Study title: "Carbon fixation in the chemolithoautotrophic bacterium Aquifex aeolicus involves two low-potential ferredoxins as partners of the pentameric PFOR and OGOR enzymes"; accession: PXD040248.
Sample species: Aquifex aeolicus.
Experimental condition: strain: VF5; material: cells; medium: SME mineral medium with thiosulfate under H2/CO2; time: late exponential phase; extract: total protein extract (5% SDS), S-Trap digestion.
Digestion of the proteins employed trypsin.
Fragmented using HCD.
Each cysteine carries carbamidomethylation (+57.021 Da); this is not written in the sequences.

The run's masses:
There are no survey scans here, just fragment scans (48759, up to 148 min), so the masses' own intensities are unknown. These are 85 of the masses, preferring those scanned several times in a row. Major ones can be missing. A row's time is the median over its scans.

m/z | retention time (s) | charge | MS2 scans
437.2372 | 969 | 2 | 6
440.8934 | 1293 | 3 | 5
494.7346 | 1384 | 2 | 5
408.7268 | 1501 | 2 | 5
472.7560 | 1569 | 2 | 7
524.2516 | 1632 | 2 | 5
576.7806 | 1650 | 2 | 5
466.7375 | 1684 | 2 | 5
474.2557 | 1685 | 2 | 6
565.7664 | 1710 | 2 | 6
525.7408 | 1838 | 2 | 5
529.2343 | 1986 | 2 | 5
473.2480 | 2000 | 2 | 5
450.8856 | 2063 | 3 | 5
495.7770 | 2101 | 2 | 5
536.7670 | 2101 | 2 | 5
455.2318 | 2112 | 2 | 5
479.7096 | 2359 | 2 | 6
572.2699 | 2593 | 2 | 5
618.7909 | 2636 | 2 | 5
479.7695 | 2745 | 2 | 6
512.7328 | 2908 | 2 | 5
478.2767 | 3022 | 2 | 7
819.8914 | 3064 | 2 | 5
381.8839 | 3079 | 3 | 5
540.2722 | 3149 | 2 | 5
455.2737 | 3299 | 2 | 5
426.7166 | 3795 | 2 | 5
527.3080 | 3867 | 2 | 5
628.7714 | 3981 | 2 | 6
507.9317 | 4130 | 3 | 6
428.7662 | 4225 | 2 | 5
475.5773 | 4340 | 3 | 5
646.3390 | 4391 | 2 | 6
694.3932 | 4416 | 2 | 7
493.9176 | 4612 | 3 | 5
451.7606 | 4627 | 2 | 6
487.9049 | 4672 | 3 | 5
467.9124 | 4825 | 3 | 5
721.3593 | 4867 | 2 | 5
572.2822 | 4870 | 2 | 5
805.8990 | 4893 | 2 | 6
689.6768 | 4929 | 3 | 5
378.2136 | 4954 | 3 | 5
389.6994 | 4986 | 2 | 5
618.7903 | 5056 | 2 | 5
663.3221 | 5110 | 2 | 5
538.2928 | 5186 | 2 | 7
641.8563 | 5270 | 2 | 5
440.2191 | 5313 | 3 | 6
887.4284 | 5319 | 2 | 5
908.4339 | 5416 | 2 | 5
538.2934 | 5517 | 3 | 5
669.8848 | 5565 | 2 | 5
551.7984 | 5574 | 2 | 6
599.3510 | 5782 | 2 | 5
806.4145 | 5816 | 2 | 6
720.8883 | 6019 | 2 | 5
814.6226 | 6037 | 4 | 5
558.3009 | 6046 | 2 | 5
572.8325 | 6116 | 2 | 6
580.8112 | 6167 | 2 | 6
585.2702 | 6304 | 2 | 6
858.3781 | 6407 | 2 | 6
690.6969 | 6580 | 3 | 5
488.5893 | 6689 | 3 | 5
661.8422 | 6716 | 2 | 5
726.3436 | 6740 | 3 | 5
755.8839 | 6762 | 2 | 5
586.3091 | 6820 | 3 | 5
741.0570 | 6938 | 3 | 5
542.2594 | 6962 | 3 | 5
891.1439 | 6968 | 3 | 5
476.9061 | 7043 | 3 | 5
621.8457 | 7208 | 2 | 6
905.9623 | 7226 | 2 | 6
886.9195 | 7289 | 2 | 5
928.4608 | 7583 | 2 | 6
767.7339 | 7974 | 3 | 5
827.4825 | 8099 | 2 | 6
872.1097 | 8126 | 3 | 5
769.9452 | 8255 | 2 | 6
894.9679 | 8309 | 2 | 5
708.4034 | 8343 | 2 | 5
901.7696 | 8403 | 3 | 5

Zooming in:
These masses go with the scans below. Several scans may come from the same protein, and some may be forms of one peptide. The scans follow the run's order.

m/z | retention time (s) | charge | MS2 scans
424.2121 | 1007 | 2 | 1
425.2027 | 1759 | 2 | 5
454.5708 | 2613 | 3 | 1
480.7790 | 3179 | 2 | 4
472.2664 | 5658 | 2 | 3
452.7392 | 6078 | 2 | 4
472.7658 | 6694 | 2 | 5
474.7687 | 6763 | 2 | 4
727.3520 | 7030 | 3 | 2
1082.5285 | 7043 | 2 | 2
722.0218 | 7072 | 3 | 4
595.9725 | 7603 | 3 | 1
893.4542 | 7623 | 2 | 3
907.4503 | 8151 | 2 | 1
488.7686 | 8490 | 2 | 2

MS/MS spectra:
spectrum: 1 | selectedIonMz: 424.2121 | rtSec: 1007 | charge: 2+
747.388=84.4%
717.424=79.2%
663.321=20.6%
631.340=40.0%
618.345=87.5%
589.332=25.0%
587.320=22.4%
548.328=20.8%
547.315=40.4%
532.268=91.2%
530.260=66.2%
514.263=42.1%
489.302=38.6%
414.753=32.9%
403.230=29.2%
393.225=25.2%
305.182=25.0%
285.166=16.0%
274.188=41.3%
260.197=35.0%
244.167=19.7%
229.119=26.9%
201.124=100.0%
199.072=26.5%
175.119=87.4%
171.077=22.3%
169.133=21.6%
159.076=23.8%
Peak identities: 175.12 (y1) | 274.19 (y2) | 403.23 (y3) | 532.27 (y4) | 631.34 (y5) | 514.26 (y4-H2O) | 199.07 (b2-H2O)
Potential peptides: {"ESVEEVR": "99%"}
Another precursor seems to contribute: VEELAGTK [z=2] - 229.12 (b2) | 305.18 (y3) | 489.30 (y5) | 618.35 (y6) | 747.39 (y7)

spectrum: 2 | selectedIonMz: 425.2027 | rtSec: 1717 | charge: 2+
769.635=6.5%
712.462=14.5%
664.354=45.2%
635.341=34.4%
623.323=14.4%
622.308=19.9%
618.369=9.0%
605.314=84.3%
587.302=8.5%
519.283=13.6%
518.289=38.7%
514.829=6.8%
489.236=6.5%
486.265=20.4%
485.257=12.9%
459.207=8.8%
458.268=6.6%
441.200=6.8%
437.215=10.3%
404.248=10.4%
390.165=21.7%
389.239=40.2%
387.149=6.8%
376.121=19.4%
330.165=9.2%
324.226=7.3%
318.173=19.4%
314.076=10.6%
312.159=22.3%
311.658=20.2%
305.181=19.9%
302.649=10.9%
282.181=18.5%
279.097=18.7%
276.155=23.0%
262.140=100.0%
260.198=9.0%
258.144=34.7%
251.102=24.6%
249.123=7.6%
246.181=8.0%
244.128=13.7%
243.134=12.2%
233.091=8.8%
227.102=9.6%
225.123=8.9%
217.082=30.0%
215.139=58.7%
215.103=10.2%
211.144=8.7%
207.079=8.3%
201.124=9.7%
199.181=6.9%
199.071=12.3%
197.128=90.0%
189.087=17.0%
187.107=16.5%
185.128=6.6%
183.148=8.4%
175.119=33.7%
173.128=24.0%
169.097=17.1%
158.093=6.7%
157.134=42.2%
Peak identities: -
Potential peptides: no confident match

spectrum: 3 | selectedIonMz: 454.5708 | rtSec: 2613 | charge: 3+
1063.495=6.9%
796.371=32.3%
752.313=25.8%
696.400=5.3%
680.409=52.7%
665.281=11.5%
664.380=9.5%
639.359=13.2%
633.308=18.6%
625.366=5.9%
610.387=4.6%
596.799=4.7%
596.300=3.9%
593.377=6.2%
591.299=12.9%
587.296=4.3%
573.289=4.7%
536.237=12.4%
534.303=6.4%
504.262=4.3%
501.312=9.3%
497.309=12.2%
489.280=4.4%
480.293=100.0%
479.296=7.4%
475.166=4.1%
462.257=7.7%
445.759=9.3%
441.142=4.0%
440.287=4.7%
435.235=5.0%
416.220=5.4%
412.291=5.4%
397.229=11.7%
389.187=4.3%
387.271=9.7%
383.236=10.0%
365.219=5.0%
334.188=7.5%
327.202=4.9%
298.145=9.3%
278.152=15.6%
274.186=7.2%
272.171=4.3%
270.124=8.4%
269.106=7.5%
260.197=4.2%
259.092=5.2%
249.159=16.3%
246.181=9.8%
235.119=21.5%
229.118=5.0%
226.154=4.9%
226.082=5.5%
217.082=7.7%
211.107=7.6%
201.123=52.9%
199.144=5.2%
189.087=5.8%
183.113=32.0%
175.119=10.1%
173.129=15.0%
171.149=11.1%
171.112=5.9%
Peak identities: 278.15 (y2) | 536.24 (y4) | 665.28 (y5) | 752.31 (y6) | 1063.50 (y9) | 596.30 (y10++) | 171.11 (b2) | 497.31 (b5) | 249.16 (b5++) | 610.39 (b6) | 389.19 (y3-H2O) | 587.30 (y10-H2O++) | 479.30 (b5-H2O) | 327.20 (int(KPT)) | 440.29 (int(KPTL)) | 475.17 (int(SEEE)) | 596.80 (y10++ isotope)
Potential peptides: {"AVKPTLSEEEMK": "99%"}

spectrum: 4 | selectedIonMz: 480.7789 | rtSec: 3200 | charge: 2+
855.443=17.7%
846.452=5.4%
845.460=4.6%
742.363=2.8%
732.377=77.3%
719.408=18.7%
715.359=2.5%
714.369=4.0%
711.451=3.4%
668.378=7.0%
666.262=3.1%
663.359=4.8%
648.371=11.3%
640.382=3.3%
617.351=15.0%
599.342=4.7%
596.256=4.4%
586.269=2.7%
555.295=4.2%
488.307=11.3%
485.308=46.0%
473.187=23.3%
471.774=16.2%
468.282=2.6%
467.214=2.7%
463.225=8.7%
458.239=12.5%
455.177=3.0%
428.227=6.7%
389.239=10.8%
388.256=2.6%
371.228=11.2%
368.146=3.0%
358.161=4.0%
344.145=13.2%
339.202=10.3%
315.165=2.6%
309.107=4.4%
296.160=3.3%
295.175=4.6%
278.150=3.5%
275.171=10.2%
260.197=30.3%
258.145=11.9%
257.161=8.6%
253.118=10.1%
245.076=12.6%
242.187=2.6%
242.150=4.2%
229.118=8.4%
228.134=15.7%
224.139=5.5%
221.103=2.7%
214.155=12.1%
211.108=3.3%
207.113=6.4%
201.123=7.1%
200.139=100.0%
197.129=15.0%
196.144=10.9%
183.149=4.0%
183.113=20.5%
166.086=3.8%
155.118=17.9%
Peak identities: 275.17 (y2) | 388.26 (y3) | 485.31 (y4) | 648.37 (y5) | 719.41 (y6) | 242.15 (b2) | 257.16 (y2-H2O) | 258.15 (y2-NH3) | 371.23 (y3-NH3) | 468.28 (y4-NH3) | 224.14 (b2-H2O) | 295.18 (b3-H2O) | 296.16 (b3-NH3) | 458.24 (b4-H2O) | 555.30 (b5-H2O) | 668.38 (b6-H2O) | 214.16 (a2) | 471.77 (p-H2O++) | 339.20 (int(PIQ))
Potential peptides: {"QLAYPIQK": "99%"}
Another precursor seems to contribute: NIDEVEIK [z=2] - 228.13 (b2) | 260.20 (y2) | 389.24 (y3) | 488.31 (y4) | 617.35 (y5) | 732.38 (y6) | 845.46 (y7)

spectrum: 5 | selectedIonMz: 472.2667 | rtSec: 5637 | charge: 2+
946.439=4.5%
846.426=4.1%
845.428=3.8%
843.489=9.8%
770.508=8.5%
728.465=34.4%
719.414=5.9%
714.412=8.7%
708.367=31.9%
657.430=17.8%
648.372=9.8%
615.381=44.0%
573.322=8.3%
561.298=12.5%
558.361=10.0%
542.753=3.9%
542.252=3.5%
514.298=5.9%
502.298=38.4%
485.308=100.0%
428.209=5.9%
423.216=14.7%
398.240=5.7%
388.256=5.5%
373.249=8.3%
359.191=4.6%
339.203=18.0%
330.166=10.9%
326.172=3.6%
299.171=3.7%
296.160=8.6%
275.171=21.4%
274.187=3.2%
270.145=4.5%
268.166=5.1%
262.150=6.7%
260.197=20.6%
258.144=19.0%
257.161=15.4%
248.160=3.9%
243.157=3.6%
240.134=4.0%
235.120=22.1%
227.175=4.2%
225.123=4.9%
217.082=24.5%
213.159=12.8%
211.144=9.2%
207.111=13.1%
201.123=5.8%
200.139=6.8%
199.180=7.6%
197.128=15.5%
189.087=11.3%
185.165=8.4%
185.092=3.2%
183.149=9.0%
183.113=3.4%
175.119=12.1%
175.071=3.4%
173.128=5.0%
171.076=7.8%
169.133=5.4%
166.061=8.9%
Relative to scan 4, this peptide measures about 17.02 Da lighter. The peaks in common include that scan's y2, y3, y4, y5 and y6. Shifted by that mass: that scan's b2 to 225.12.
Peak identities: 275.17 (y2) | 388.26 (y3) | 485.31 (y4) | 243.16 (y4++) | 648.37 (y5) | 719.41 (y6) | 225.12 (b2) | 296.16 (b3) | 257.16 (y2-H2O) | 258.14 (y2-NH3) | 207.11 (b2-H2O) | 197.13 (a2) | 268.17 (a3) | 339.20 (int(PIQ))
Potential peptides: {"[Gln->pyro-Glu]-QLAYPIQK": "99%"}
Another precursor seems to contribute: TDLLEVVR [z=2] - 175.12 (y1) | 217.08 (b2) | 274.19 (y2) | 330.17 (b3) | 502.30 (y4) | 615.38 (y5) | 728.47 (y6) | 843.49 (y7)

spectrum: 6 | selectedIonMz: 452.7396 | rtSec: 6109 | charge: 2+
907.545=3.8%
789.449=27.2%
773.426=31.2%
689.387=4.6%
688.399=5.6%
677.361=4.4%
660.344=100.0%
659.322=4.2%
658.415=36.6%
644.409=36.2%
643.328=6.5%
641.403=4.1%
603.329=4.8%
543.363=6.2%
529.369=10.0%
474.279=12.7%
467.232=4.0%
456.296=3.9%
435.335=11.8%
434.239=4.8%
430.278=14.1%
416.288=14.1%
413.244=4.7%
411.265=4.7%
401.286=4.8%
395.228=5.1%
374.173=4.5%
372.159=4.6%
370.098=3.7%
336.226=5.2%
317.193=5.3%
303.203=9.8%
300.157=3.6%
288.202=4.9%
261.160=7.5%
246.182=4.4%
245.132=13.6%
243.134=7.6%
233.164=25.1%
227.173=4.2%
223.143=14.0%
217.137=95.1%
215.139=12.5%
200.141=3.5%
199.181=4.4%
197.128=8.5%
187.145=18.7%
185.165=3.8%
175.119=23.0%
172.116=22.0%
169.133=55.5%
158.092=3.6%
Peak identities: -
Potential peptides: no peptide assigned
Some peaks fit a peptide that may have been co-isolated: LMELLGVK [z=2] - 245.13 (b2) | 246.18 (y2) | 303.20 (y3) | 374.17 (b3) | 416.29 (y4) | 529.37 (y5) | 658.42 (y6) | 789.45 (y7)

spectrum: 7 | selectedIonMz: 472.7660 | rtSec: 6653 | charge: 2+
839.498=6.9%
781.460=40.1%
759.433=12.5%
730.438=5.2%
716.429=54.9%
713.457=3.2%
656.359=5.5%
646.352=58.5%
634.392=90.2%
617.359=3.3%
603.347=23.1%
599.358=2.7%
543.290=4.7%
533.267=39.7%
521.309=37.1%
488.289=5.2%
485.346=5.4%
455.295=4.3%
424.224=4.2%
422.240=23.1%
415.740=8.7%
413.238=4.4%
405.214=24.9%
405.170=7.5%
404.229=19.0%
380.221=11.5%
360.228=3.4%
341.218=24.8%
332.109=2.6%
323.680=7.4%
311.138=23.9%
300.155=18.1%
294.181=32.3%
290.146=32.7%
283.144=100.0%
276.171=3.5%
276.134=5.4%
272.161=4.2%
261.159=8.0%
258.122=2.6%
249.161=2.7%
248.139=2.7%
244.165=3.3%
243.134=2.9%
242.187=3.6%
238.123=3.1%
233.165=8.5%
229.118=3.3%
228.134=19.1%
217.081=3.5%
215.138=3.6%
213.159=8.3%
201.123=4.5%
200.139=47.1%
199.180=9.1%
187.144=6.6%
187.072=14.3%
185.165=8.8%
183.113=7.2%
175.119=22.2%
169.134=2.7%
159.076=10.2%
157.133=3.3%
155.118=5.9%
Peak identities: 294.18 (y2) | 422.24 (y3) | 521.31 (y4) | 261.16 (y4++) | 634.39 (y5) | 781.46 (y6) | 311.14 (b2) | 424.22 (b3) | 276.17 (y2-H2O) | 404.23 (y3-H2O) | 405.21 (y3-NH3) | 617.36 (y5-NH3) | 283.14 (a2) | 341.22 (int(LVQ)) | 360.23 (int(FLV)) | 488.29 (int(FLVQ))
Potential peptides: {"YFLVQFK": "99%"}

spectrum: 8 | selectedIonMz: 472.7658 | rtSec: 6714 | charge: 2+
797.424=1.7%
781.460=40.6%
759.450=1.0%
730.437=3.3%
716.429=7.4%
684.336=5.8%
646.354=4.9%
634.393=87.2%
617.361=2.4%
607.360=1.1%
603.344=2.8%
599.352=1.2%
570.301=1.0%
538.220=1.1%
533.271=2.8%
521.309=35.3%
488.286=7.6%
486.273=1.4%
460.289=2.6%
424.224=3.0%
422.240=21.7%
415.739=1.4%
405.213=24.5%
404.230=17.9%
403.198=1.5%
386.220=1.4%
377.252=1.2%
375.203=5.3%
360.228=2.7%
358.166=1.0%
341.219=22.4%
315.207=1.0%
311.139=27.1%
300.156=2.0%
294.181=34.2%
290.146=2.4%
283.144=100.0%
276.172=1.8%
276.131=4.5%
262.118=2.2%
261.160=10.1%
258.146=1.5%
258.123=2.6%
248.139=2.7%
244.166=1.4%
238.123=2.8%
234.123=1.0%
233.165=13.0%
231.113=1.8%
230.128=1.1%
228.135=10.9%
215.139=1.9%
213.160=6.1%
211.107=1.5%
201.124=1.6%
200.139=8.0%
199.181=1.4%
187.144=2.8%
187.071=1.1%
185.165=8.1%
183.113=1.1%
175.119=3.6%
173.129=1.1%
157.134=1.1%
The same precursor as scan 7. Shared peaks include scan 7's b2, b3, y2, y3, y4, y4++, y5 and y6.
Peak identities: 294.18 (y2) | 422.24 (y3) | 521.31 (y4) | 261.16 (y4++) | 634.39 (y5) | 781.46 (y6) | 311.14 (b2) | 424.22 (b3) | 276.17 (y2-H2O) | 404.23 (y3-H2O) | 405.21 (y3-NH3) | 617.36 (y5-NH3) | 283.14 (a2) | 185.17 (int(LV-CO)) | 200.14 (int(VQ-CO)) | 213.16 (int(LV)) | 228.14 (int(VQ)) | 341.22 (int(LVQ)) | 360.23 (int(FLV)) | 375.20 (int(VQF)) | 488.29 (int(FLVQ))
Potential peptides: {"YFLVQFK": "99%"}

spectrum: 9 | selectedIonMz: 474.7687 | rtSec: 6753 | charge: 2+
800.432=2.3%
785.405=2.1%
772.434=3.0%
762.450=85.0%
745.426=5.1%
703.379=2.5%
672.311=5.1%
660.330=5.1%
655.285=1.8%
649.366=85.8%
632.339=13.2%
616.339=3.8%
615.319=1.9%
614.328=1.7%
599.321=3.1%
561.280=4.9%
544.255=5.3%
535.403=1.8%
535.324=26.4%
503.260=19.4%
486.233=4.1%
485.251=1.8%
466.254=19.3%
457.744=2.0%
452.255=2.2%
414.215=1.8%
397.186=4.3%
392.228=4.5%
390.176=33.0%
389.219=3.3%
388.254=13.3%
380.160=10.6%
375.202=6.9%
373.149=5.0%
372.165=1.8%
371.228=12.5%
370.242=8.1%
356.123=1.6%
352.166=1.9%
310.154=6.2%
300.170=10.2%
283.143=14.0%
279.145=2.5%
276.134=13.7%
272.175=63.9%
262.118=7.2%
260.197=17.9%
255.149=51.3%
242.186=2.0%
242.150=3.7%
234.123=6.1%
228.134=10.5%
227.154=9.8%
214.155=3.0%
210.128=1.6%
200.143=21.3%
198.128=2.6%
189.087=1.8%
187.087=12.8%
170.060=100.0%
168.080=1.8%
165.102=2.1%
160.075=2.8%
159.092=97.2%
Peak identities: 260.20 (y2) | 388.25 (y3) | 535.32 (y4) | 649.37 (y5) | 762.45 (y6) | 300.17 (b2) | 414.22 (b3) | 561.28 (b4) | 242.19 (y2-H2O) | 370.24 (y3-H2O) | 371.23 (y3-NH3) | 632.34 (y5-NH3) | 745.43 (y6-NH3) | 397.19 (b3-NH3) | 544.26 (b4-NH3) | 672.31 (b5-NH3) | 272.18 (a2) | 466.25 (p-NH3++) | 214.16 (int(QI-CO)) | 228.13 (int(LN)) | 234.12 (int(NF-CO)) | 242.15 (int(QI)) | 262.12 (int(NF)) | 276.13 (int(FQ)) | 375.20 (int(LNF)) | 389.22 (int(FQI)) | 390.18 (int(NFQ)) | 503.26 (int(LNFQ)) | 159.09 (W immonium)
Potential peptides: {"WLNFQIK": "99%"}

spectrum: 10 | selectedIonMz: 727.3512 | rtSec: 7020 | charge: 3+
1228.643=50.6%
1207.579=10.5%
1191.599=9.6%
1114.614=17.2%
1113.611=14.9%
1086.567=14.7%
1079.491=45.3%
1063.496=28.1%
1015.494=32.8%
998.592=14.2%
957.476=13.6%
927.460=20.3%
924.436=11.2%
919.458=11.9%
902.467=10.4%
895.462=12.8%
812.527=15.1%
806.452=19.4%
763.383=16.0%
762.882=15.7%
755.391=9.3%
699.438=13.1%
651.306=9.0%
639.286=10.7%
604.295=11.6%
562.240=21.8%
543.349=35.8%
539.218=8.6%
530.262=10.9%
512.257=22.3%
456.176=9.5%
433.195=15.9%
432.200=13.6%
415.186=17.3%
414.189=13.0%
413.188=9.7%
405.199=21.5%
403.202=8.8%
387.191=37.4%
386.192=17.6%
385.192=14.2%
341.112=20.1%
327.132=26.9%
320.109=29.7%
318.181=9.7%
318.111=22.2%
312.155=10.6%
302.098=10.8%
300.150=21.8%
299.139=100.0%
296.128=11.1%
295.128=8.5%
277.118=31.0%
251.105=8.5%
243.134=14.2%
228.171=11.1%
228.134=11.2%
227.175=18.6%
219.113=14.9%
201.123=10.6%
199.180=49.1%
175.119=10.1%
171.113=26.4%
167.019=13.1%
Peak identities: 1079.49 (y9) | 1207.58 (y10) | 604.30 (y10++) | 762.88 (y13++) | 927.46 (y16++) | 327.13 (b2) | 456.18 (b3) | 277.12 (y2-NH3) | 1015.49 (y9-CH4SO) | 895.46 (y16-CH4SO++) | 299.14 (a2) | 318.18 (int(VFA)) | 763.38 (y13++ isotope)
Potential peptides: {"YYETVFAVKPTLSEEEM[Oxidation]K": "90%"}

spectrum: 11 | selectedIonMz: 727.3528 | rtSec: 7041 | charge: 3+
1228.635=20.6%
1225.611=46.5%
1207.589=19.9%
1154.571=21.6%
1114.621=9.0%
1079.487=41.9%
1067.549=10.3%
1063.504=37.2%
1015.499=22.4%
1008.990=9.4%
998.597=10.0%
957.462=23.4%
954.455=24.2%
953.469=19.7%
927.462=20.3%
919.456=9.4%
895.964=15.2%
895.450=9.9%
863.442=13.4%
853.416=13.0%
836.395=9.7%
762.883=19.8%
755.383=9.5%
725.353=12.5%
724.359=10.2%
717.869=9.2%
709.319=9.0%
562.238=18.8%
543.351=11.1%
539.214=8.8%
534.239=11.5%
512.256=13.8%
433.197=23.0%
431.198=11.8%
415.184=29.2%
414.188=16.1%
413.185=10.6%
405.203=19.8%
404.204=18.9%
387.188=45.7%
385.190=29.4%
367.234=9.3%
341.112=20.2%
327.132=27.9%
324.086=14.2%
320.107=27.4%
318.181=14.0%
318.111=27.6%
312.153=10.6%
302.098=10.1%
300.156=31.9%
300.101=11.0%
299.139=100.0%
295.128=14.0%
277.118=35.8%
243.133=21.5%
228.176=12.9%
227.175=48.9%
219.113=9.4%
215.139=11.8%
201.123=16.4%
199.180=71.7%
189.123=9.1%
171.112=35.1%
Same precursor as scan 10 and at about the same time. Recurring here: scan 10's b2, y9, y10, y13++ and y16++.
Peak identities: 1079.49 (y9) | 1207.59 (y10) | 762.88 (y13++) | 927.46 (y16++) | 1008.99 (y17++) | 327.13 (b2) | 277.12 (y2-NH3) | 539.21 (b4-H2O) | 299.14 (a2) | 318.18 (int(VFA))
Potential peptides: {"YYETVFAVKPTLSEEEM[Oxidation]K": "90%"}

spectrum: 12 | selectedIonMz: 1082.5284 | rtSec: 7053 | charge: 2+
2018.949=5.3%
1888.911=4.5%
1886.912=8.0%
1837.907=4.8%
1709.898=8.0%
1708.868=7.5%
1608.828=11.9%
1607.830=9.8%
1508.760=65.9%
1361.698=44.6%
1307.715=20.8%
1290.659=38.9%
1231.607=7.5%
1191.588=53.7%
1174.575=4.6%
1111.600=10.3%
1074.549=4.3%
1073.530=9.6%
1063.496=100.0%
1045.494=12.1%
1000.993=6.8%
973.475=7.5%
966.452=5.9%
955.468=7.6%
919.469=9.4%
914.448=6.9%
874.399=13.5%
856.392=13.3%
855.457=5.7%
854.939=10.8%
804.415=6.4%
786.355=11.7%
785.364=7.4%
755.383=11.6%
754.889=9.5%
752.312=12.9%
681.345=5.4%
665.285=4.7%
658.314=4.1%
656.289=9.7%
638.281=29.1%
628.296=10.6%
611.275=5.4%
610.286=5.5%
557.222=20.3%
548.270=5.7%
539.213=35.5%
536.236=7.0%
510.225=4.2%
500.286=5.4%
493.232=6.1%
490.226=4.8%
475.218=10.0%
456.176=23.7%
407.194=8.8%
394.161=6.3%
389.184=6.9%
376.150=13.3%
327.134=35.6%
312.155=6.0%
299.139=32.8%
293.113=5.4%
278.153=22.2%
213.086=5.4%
Compared with scan 10, the neutral mass is about 15.99 Da lighter. Recurring here: scan 10's b2 and b3. Moved by the same mass, divided by the ion's charge: that scan's y9 to 1063.50, y10 to 1191.59, y13++ to 754.89, y16++ to 919.47.
Peak identities: 278.15 (y2) | 407.19 (y3) | 536.24 (y4) | 665.29 (y5) | 752.31 (y6) | 966.45 (y8) | 1063.50 (y9) | 1191.59 (y10) | 1290.66 (y11) | 1361.70 (y12) | 681.35 (y12++) | 1508.76 (y13) | 754.89 (y13++) | 1607.83 (y14) | 804.42 (y14++) | 1708.87 (y15) | 854.94 (y15++) | 1837.91 (y16) | 919.47 (y16++) | 1000.99 (y17++) | 327.13 (b2) | 456.18 (b3) | 557.22 (b4) | 656.29 (b5) | 874.40 (b7) | 973.48 (b8) | 1886.91 (b16) | 389.18 (y3-H2O) | 1045.49 (y9-H2O) | 1174.58 (y10-NH3) | 539.21 (b4-H2O) | 638.28 (b5-H2O) | 785.36 (b6-H2O) | 856.39 (b7-H2O) | 955.47 (b8-H2O) | 299.14 (a2) | 628.30 (a5) | 1073.53 (p-H2O++) | 293.11 (int(YE)) | 376.15 (int(YET-H2O)) | 394.16 (int(YET)) | 493.23 (int(YETV)) | 1608.83 (y14 isotope)
Potential peptides: {"YYETVFAVKPTLSEEEMK": "99%"}

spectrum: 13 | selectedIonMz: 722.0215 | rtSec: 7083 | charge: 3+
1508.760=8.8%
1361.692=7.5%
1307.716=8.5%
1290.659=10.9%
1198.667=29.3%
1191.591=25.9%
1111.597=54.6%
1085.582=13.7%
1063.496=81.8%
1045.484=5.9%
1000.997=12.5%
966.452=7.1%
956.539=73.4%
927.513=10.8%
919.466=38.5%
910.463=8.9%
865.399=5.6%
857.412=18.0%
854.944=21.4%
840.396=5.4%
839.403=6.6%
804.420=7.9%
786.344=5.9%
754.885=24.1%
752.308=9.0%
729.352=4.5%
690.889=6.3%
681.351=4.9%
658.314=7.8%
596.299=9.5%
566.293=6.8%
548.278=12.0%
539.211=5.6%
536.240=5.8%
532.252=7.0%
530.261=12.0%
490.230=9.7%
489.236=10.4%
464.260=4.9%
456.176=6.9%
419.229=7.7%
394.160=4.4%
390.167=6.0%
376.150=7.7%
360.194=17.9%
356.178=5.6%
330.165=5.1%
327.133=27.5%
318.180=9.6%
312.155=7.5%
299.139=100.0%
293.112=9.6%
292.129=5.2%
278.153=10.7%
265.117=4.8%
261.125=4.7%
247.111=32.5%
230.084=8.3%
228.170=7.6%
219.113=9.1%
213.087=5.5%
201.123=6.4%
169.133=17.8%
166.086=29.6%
Same neutral mass as scan 12, in a different charge state and at about the same time. Recurring here: scan 12's y12, y12++, y13, y13++, y14++, y15++, y16++ and y17++.
Peak identities: 278.15 (y2) | 536.24 (y4) | 752.31 (y6) | 865.40 (y7) | 966.45 (y8) | 1063.50 (y9) | 532.25 (y9++) | 1191.59 (y10) | 596.30 (y10++) | 1290.66 (y11) | 1361.69 (y12) | 681.35 (y12++) | 1508.76 (y13) | 754.89 (y13++) | 804.42 (y14++) | 854.94 (y15++) | 919.47 (y16++) | 1001.00 (y17++) | 327.13 (b2) | 456.18 (b3) | 261.13 (y2-NH3) | 390.17 (y3-NH3) | 1045.48 (y9-H2O) | 910.46 (y16-H2O++) | 539.21 (b4-H2O) | 299.14 (a2) | 201.12 (int(TV)) | 219.11 (int(FA)) | 228.17 (int(VK)) | 265.12 (int(YE-CO)) | 293.11 (int(YE)) | 312.16 (int(ETV-H2O)) | 318.18 (int(VFA)) | 330.17 (int(ETV)) | 376.15 (int(YET-H2O)) | 394.16 (int(YET)) | 419.23 (int(TVFA))
Potential peptides: {"YYETVFAVKPTLSEEEMK": "99%"}

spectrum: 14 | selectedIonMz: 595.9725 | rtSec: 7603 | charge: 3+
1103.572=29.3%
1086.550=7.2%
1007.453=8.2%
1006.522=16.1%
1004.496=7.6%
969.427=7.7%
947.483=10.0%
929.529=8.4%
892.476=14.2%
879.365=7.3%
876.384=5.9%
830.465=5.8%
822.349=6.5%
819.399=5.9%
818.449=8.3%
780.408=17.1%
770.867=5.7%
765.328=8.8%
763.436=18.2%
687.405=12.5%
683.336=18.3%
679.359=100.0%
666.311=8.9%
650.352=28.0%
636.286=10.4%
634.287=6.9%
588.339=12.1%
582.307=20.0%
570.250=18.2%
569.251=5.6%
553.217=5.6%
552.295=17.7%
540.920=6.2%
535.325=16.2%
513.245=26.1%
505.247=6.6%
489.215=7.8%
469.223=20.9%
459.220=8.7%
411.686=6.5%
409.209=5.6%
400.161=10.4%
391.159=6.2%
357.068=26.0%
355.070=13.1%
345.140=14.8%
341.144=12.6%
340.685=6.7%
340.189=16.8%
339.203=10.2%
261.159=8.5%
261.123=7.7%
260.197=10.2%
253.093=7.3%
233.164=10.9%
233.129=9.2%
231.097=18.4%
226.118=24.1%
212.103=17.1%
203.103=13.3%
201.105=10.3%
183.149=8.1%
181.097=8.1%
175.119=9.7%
Peak identities: 260.20 (y2) | 535.33 (y4) | 650.35 (y5) | 763.44 (y6) | 892.48 (y7) | 1006.52 (y8) | 1103.57 (y9) | 552.30 (y9++) | 231.10 (b2) | 345.14 (b3) | 570.25 (b5) | 683.34 (b6) | 1086.55 (y9-NH3) | 666.31 (b6-NH3) | 203.10 (a2) | 339.20 (int(PQL)) | 341.14 (int(ENP)) | 391.16 (int(DFQ))
Potential peptides: {"TENPQLPNELDFQLK": "99%"}
Another precursor seems to contribute: HDFIPTEEMVEQAIK [z=3] - 253.09 (b2) | 400.16 (b3) | 513.25 (b4) | 588.34 (y5) | 687.41 (y6) | 818.45 (y7) | 947.48 (y8) | 969.43 (b8)

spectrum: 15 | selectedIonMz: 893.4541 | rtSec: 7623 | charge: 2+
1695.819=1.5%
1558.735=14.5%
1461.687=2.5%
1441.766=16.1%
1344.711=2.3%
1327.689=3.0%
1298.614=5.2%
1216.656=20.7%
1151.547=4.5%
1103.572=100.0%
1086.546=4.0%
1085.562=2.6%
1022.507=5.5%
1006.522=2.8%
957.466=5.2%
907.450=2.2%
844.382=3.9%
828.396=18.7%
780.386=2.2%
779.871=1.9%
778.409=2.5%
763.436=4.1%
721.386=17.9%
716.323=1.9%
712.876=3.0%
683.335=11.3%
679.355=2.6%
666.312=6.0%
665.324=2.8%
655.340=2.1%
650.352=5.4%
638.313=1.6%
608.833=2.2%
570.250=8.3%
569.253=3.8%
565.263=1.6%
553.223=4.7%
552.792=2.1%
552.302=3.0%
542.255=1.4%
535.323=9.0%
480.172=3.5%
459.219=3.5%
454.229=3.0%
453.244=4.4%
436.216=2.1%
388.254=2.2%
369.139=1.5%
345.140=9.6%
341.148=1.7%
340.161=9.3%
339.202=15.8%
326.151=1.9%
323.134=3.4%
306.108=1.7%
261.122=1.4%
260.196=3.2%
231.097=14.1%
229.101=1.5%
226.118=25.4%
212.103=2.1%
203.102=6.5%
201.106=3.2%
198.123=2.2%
The same neutral mass as scan 14, at another charge and at about the same time. Shared peaks include that scan's b5, b6, y2, y4, y5, y6, y8 and y9.
Peak identities: 260.20 (y2) | 388.25 (y3) | 535.32 (y4) | 650.35 (y5) | 763.44 (y6) | 1006.52 (y8) | 1103.57 (y9) | 1216.66 (y10) | 608.83 (y10++) | 1344.71 (y11) | 1441.77 (y12) | 721.39 (y12++) | 778.41 (y13++) | 231.10 (b2) | 345.14 (b3) | 570.25 (b5) | 683.34 (b6) | 780.39 (b7) | 1085.56 (y9-H2O) | 1086.55 (y9-NH3) | 1327.69 (y11-NH3) | 712.88 (y12-NH3++) | 553.22 (b5-NH3) | 665.32 (b6-H2O) | 666.31 (b6-NH3) | 203.10 (a2) | 542.26 (a5) | 655.34 (a6) | 198.12 (int(PQ-CO)) | 212.10 (int(NP)) | 226.12 (int(PQ)) | 323.13 (int(ENP-H2O)) | 339.20 (int(PQL)) | 340.16 (int(NPQ)) | 341.15 (int(ENP)) | 453.24 (int(NPQL)) | 454.23 (int(LPNE)) | 569.25 (int(PNELD)) | 716.32 (int(PNELDF))
Potential peptides: {"TENPQLPNELDFQLK": "99%"}
Another precursor seems to contribute: MPPYFEGGQTPLYMR [z=2] - 229.10 (b2) | 326.15 (b3) | 679.36 (y5) | 1022.51 (y9) | 1151.55 (y10) | 1298.61 (y11) | 1461.69 (y12) | 1558.74 (y13)

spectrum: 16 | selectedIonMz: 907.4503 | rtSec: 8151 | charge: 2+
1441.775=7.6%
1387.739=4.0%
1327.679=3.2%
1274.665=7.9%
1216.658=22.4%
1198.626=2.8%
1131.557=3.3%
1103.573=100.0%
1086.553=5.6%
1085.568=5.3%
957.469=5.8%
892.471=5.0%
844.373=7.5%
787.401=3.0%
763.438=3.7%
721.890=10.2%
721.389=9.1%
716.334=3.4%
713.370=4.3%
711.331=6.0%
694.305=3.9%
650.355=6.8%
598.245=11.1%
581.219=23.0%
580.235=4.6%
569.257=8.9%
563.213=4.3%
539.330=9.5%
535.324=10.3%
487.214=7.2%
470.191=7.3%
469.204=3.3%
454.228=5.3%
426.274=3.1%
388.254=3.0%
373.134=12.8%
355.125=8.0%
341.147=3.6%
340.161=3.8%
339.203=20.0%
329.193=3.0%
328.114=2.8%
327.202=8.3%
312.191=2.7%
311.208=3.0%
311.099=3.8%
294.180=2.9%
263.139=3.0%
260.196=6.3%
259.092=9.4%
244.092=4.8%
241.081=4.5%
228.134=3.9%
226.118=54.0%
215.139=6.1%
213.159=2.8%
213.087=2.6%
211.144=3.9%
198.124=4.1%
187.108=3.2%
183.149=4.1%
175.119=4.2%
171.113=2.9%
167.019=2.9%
Relative to scan 14, the neutral mass is about 27.99 Da heavier. The peaks in common include that scan's y2, y4, y5, y6, y7 and y9. Moved by the same mass: that scan's b2 to 259.09, b3 to 373.13, b5 to 598.25, b6 to 711.33.
Peak identities: 260.20 (y2) | 388.25 (y3) | 535.32 (y4) | 650.36 (y5) | 763.44 (y6) | 892.47 (y7) | 1103.57 (y9) | 1216.66 (y10) | 1441.78 (y12) | 721.39 (y12++) | 259.09 (b2) | 373.13 (b3) | 470.19 (b4) | 598.25 (b5) | 711.33 (b6) | 1085.57 (y9-H2O) | 1086.55 (y9-NH3) | 1327.68 (y11-NH3) | 241.08 (b2-H2O) | 355.13 (b3-H2O) | 580.24 (b5-H2O) | 581.22 (b5-NH3) | 694.31 (b6-NH3) | 183.15 (int(LP-CO)) | 198.12 (int(PQ-CO)) | 211.14 (int(LP)) | 226.12 (int(PQ)) | 244.09 (int(EN)) | 339.20 (int(PQL)) | 340.16 (int(NPQ)) | 341.15 (int(ENP)) | 454.23 (int(LPNE)) | 469.20 (int(ENPQ)) | 569.26 (int(PNELD)) | 721.89 (y12++ isotope)
Potential peptides: {"[Formyl]-TENPQLPNELDFQLK": "85%"}

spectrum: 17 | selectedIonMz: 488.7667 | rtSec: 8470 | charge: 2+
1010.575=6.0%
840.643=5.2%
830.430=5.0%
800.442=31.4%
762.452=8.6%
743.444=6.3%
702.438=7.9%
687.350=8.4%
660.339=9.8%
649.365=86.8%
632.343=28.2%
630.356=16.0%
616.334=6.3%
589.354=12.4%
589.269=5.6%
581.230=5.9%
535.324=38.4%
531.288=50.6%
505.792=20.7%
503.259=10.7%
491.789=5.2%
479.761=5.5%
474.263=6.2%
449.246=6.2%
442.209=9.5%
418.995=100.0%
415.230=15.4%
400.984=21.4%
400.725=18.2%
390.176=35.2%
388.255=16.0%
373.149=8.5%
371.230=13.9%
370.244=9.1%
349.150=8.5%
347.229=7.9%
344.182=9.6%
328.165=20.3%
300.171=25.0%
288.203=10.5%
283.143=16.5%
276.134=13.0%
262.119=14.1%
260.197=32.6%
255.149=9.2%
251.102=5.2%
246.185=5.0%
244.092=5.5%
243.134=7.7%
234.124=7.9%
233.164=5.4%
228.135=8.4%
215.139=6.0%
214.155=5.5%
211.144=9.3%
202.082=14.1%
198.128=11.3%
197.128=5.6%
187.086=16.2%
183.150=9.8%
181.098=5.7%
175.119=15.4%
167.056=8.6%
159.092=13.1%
Compared with scan 9, this peptide measures about 28.00 Da heavier. The peaks in common include that scan's y2, y3, y4, y5 and y6. Moved by the same mass: scan 9's b2 to 328.17, b3 to 442.21.
Peak identities: 260.20 (y2) | 388.26 (y3) | 535.32 (y4) | 649.37 (y5) | 762.45 (y6) | 328.17 (b2) | 442.21 (b3) | 370.24 (y3-H2O) | 371.23 (y3-NH3) | 632.34 (y5-NH3) | 187.09 (a1) | 300.17 (a2) | 479.76 (p-H2O++) | 390.18 (int(NFQ)) | 503.26 (int(LNFQ)) | 159.09 (W immonium)
Potential peptides: {"[Formyl]-WLNFQIK": "90%"}

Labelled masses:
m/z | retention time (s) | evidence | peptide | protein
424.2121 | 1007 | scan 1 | ESVEEVR | Uncharacterized protein (O66644)
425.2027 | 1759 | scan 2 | unassigned | -
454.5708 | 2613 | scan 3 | AVKPTLSEEEMK | rpsF
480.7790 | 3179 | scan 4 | QLAYPIQK | rpsF
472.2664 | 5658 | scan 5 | [Gln->pyro-Glu]-QLAYPIQK | rpsF
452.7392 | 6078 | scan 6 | unassigned | -
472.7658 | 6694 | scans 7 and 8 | YFLVQFK | rpsF
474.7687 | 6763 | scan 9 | WLNFQIK | rpsF
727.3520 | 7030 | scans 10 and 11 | YYETVFAVKPTLSEEEM[Oxidation]K | rpsF
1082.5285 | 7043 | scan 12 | YYETVFAVKPTLSEEEMK | rpsF
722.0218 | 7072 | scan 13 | YYETVFAVKPTLSEEEMK | rpsF
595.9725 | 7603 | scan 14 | TENPQLPNELDFQLK | rpsF
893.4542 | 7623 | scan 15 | TENPQLPNELDFQLK | rpsF
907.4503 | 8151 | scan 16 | [Formyl]-TENPQLPNELDFQLK | rpsF
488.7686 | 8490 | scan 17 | [Formyl]-WLNFQIK | rpsF

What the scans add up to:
- Scans 3, 4, 5, 7, 8, 9, 10, 11, 12, 13, 14, 15, 16 and 17: 6 peptides of Small ribosomal subunit protein bS6 (rpsF, O66474). These scans cover residues 9-26, 53-60, 66-87 and 95-101 of its 110 residues.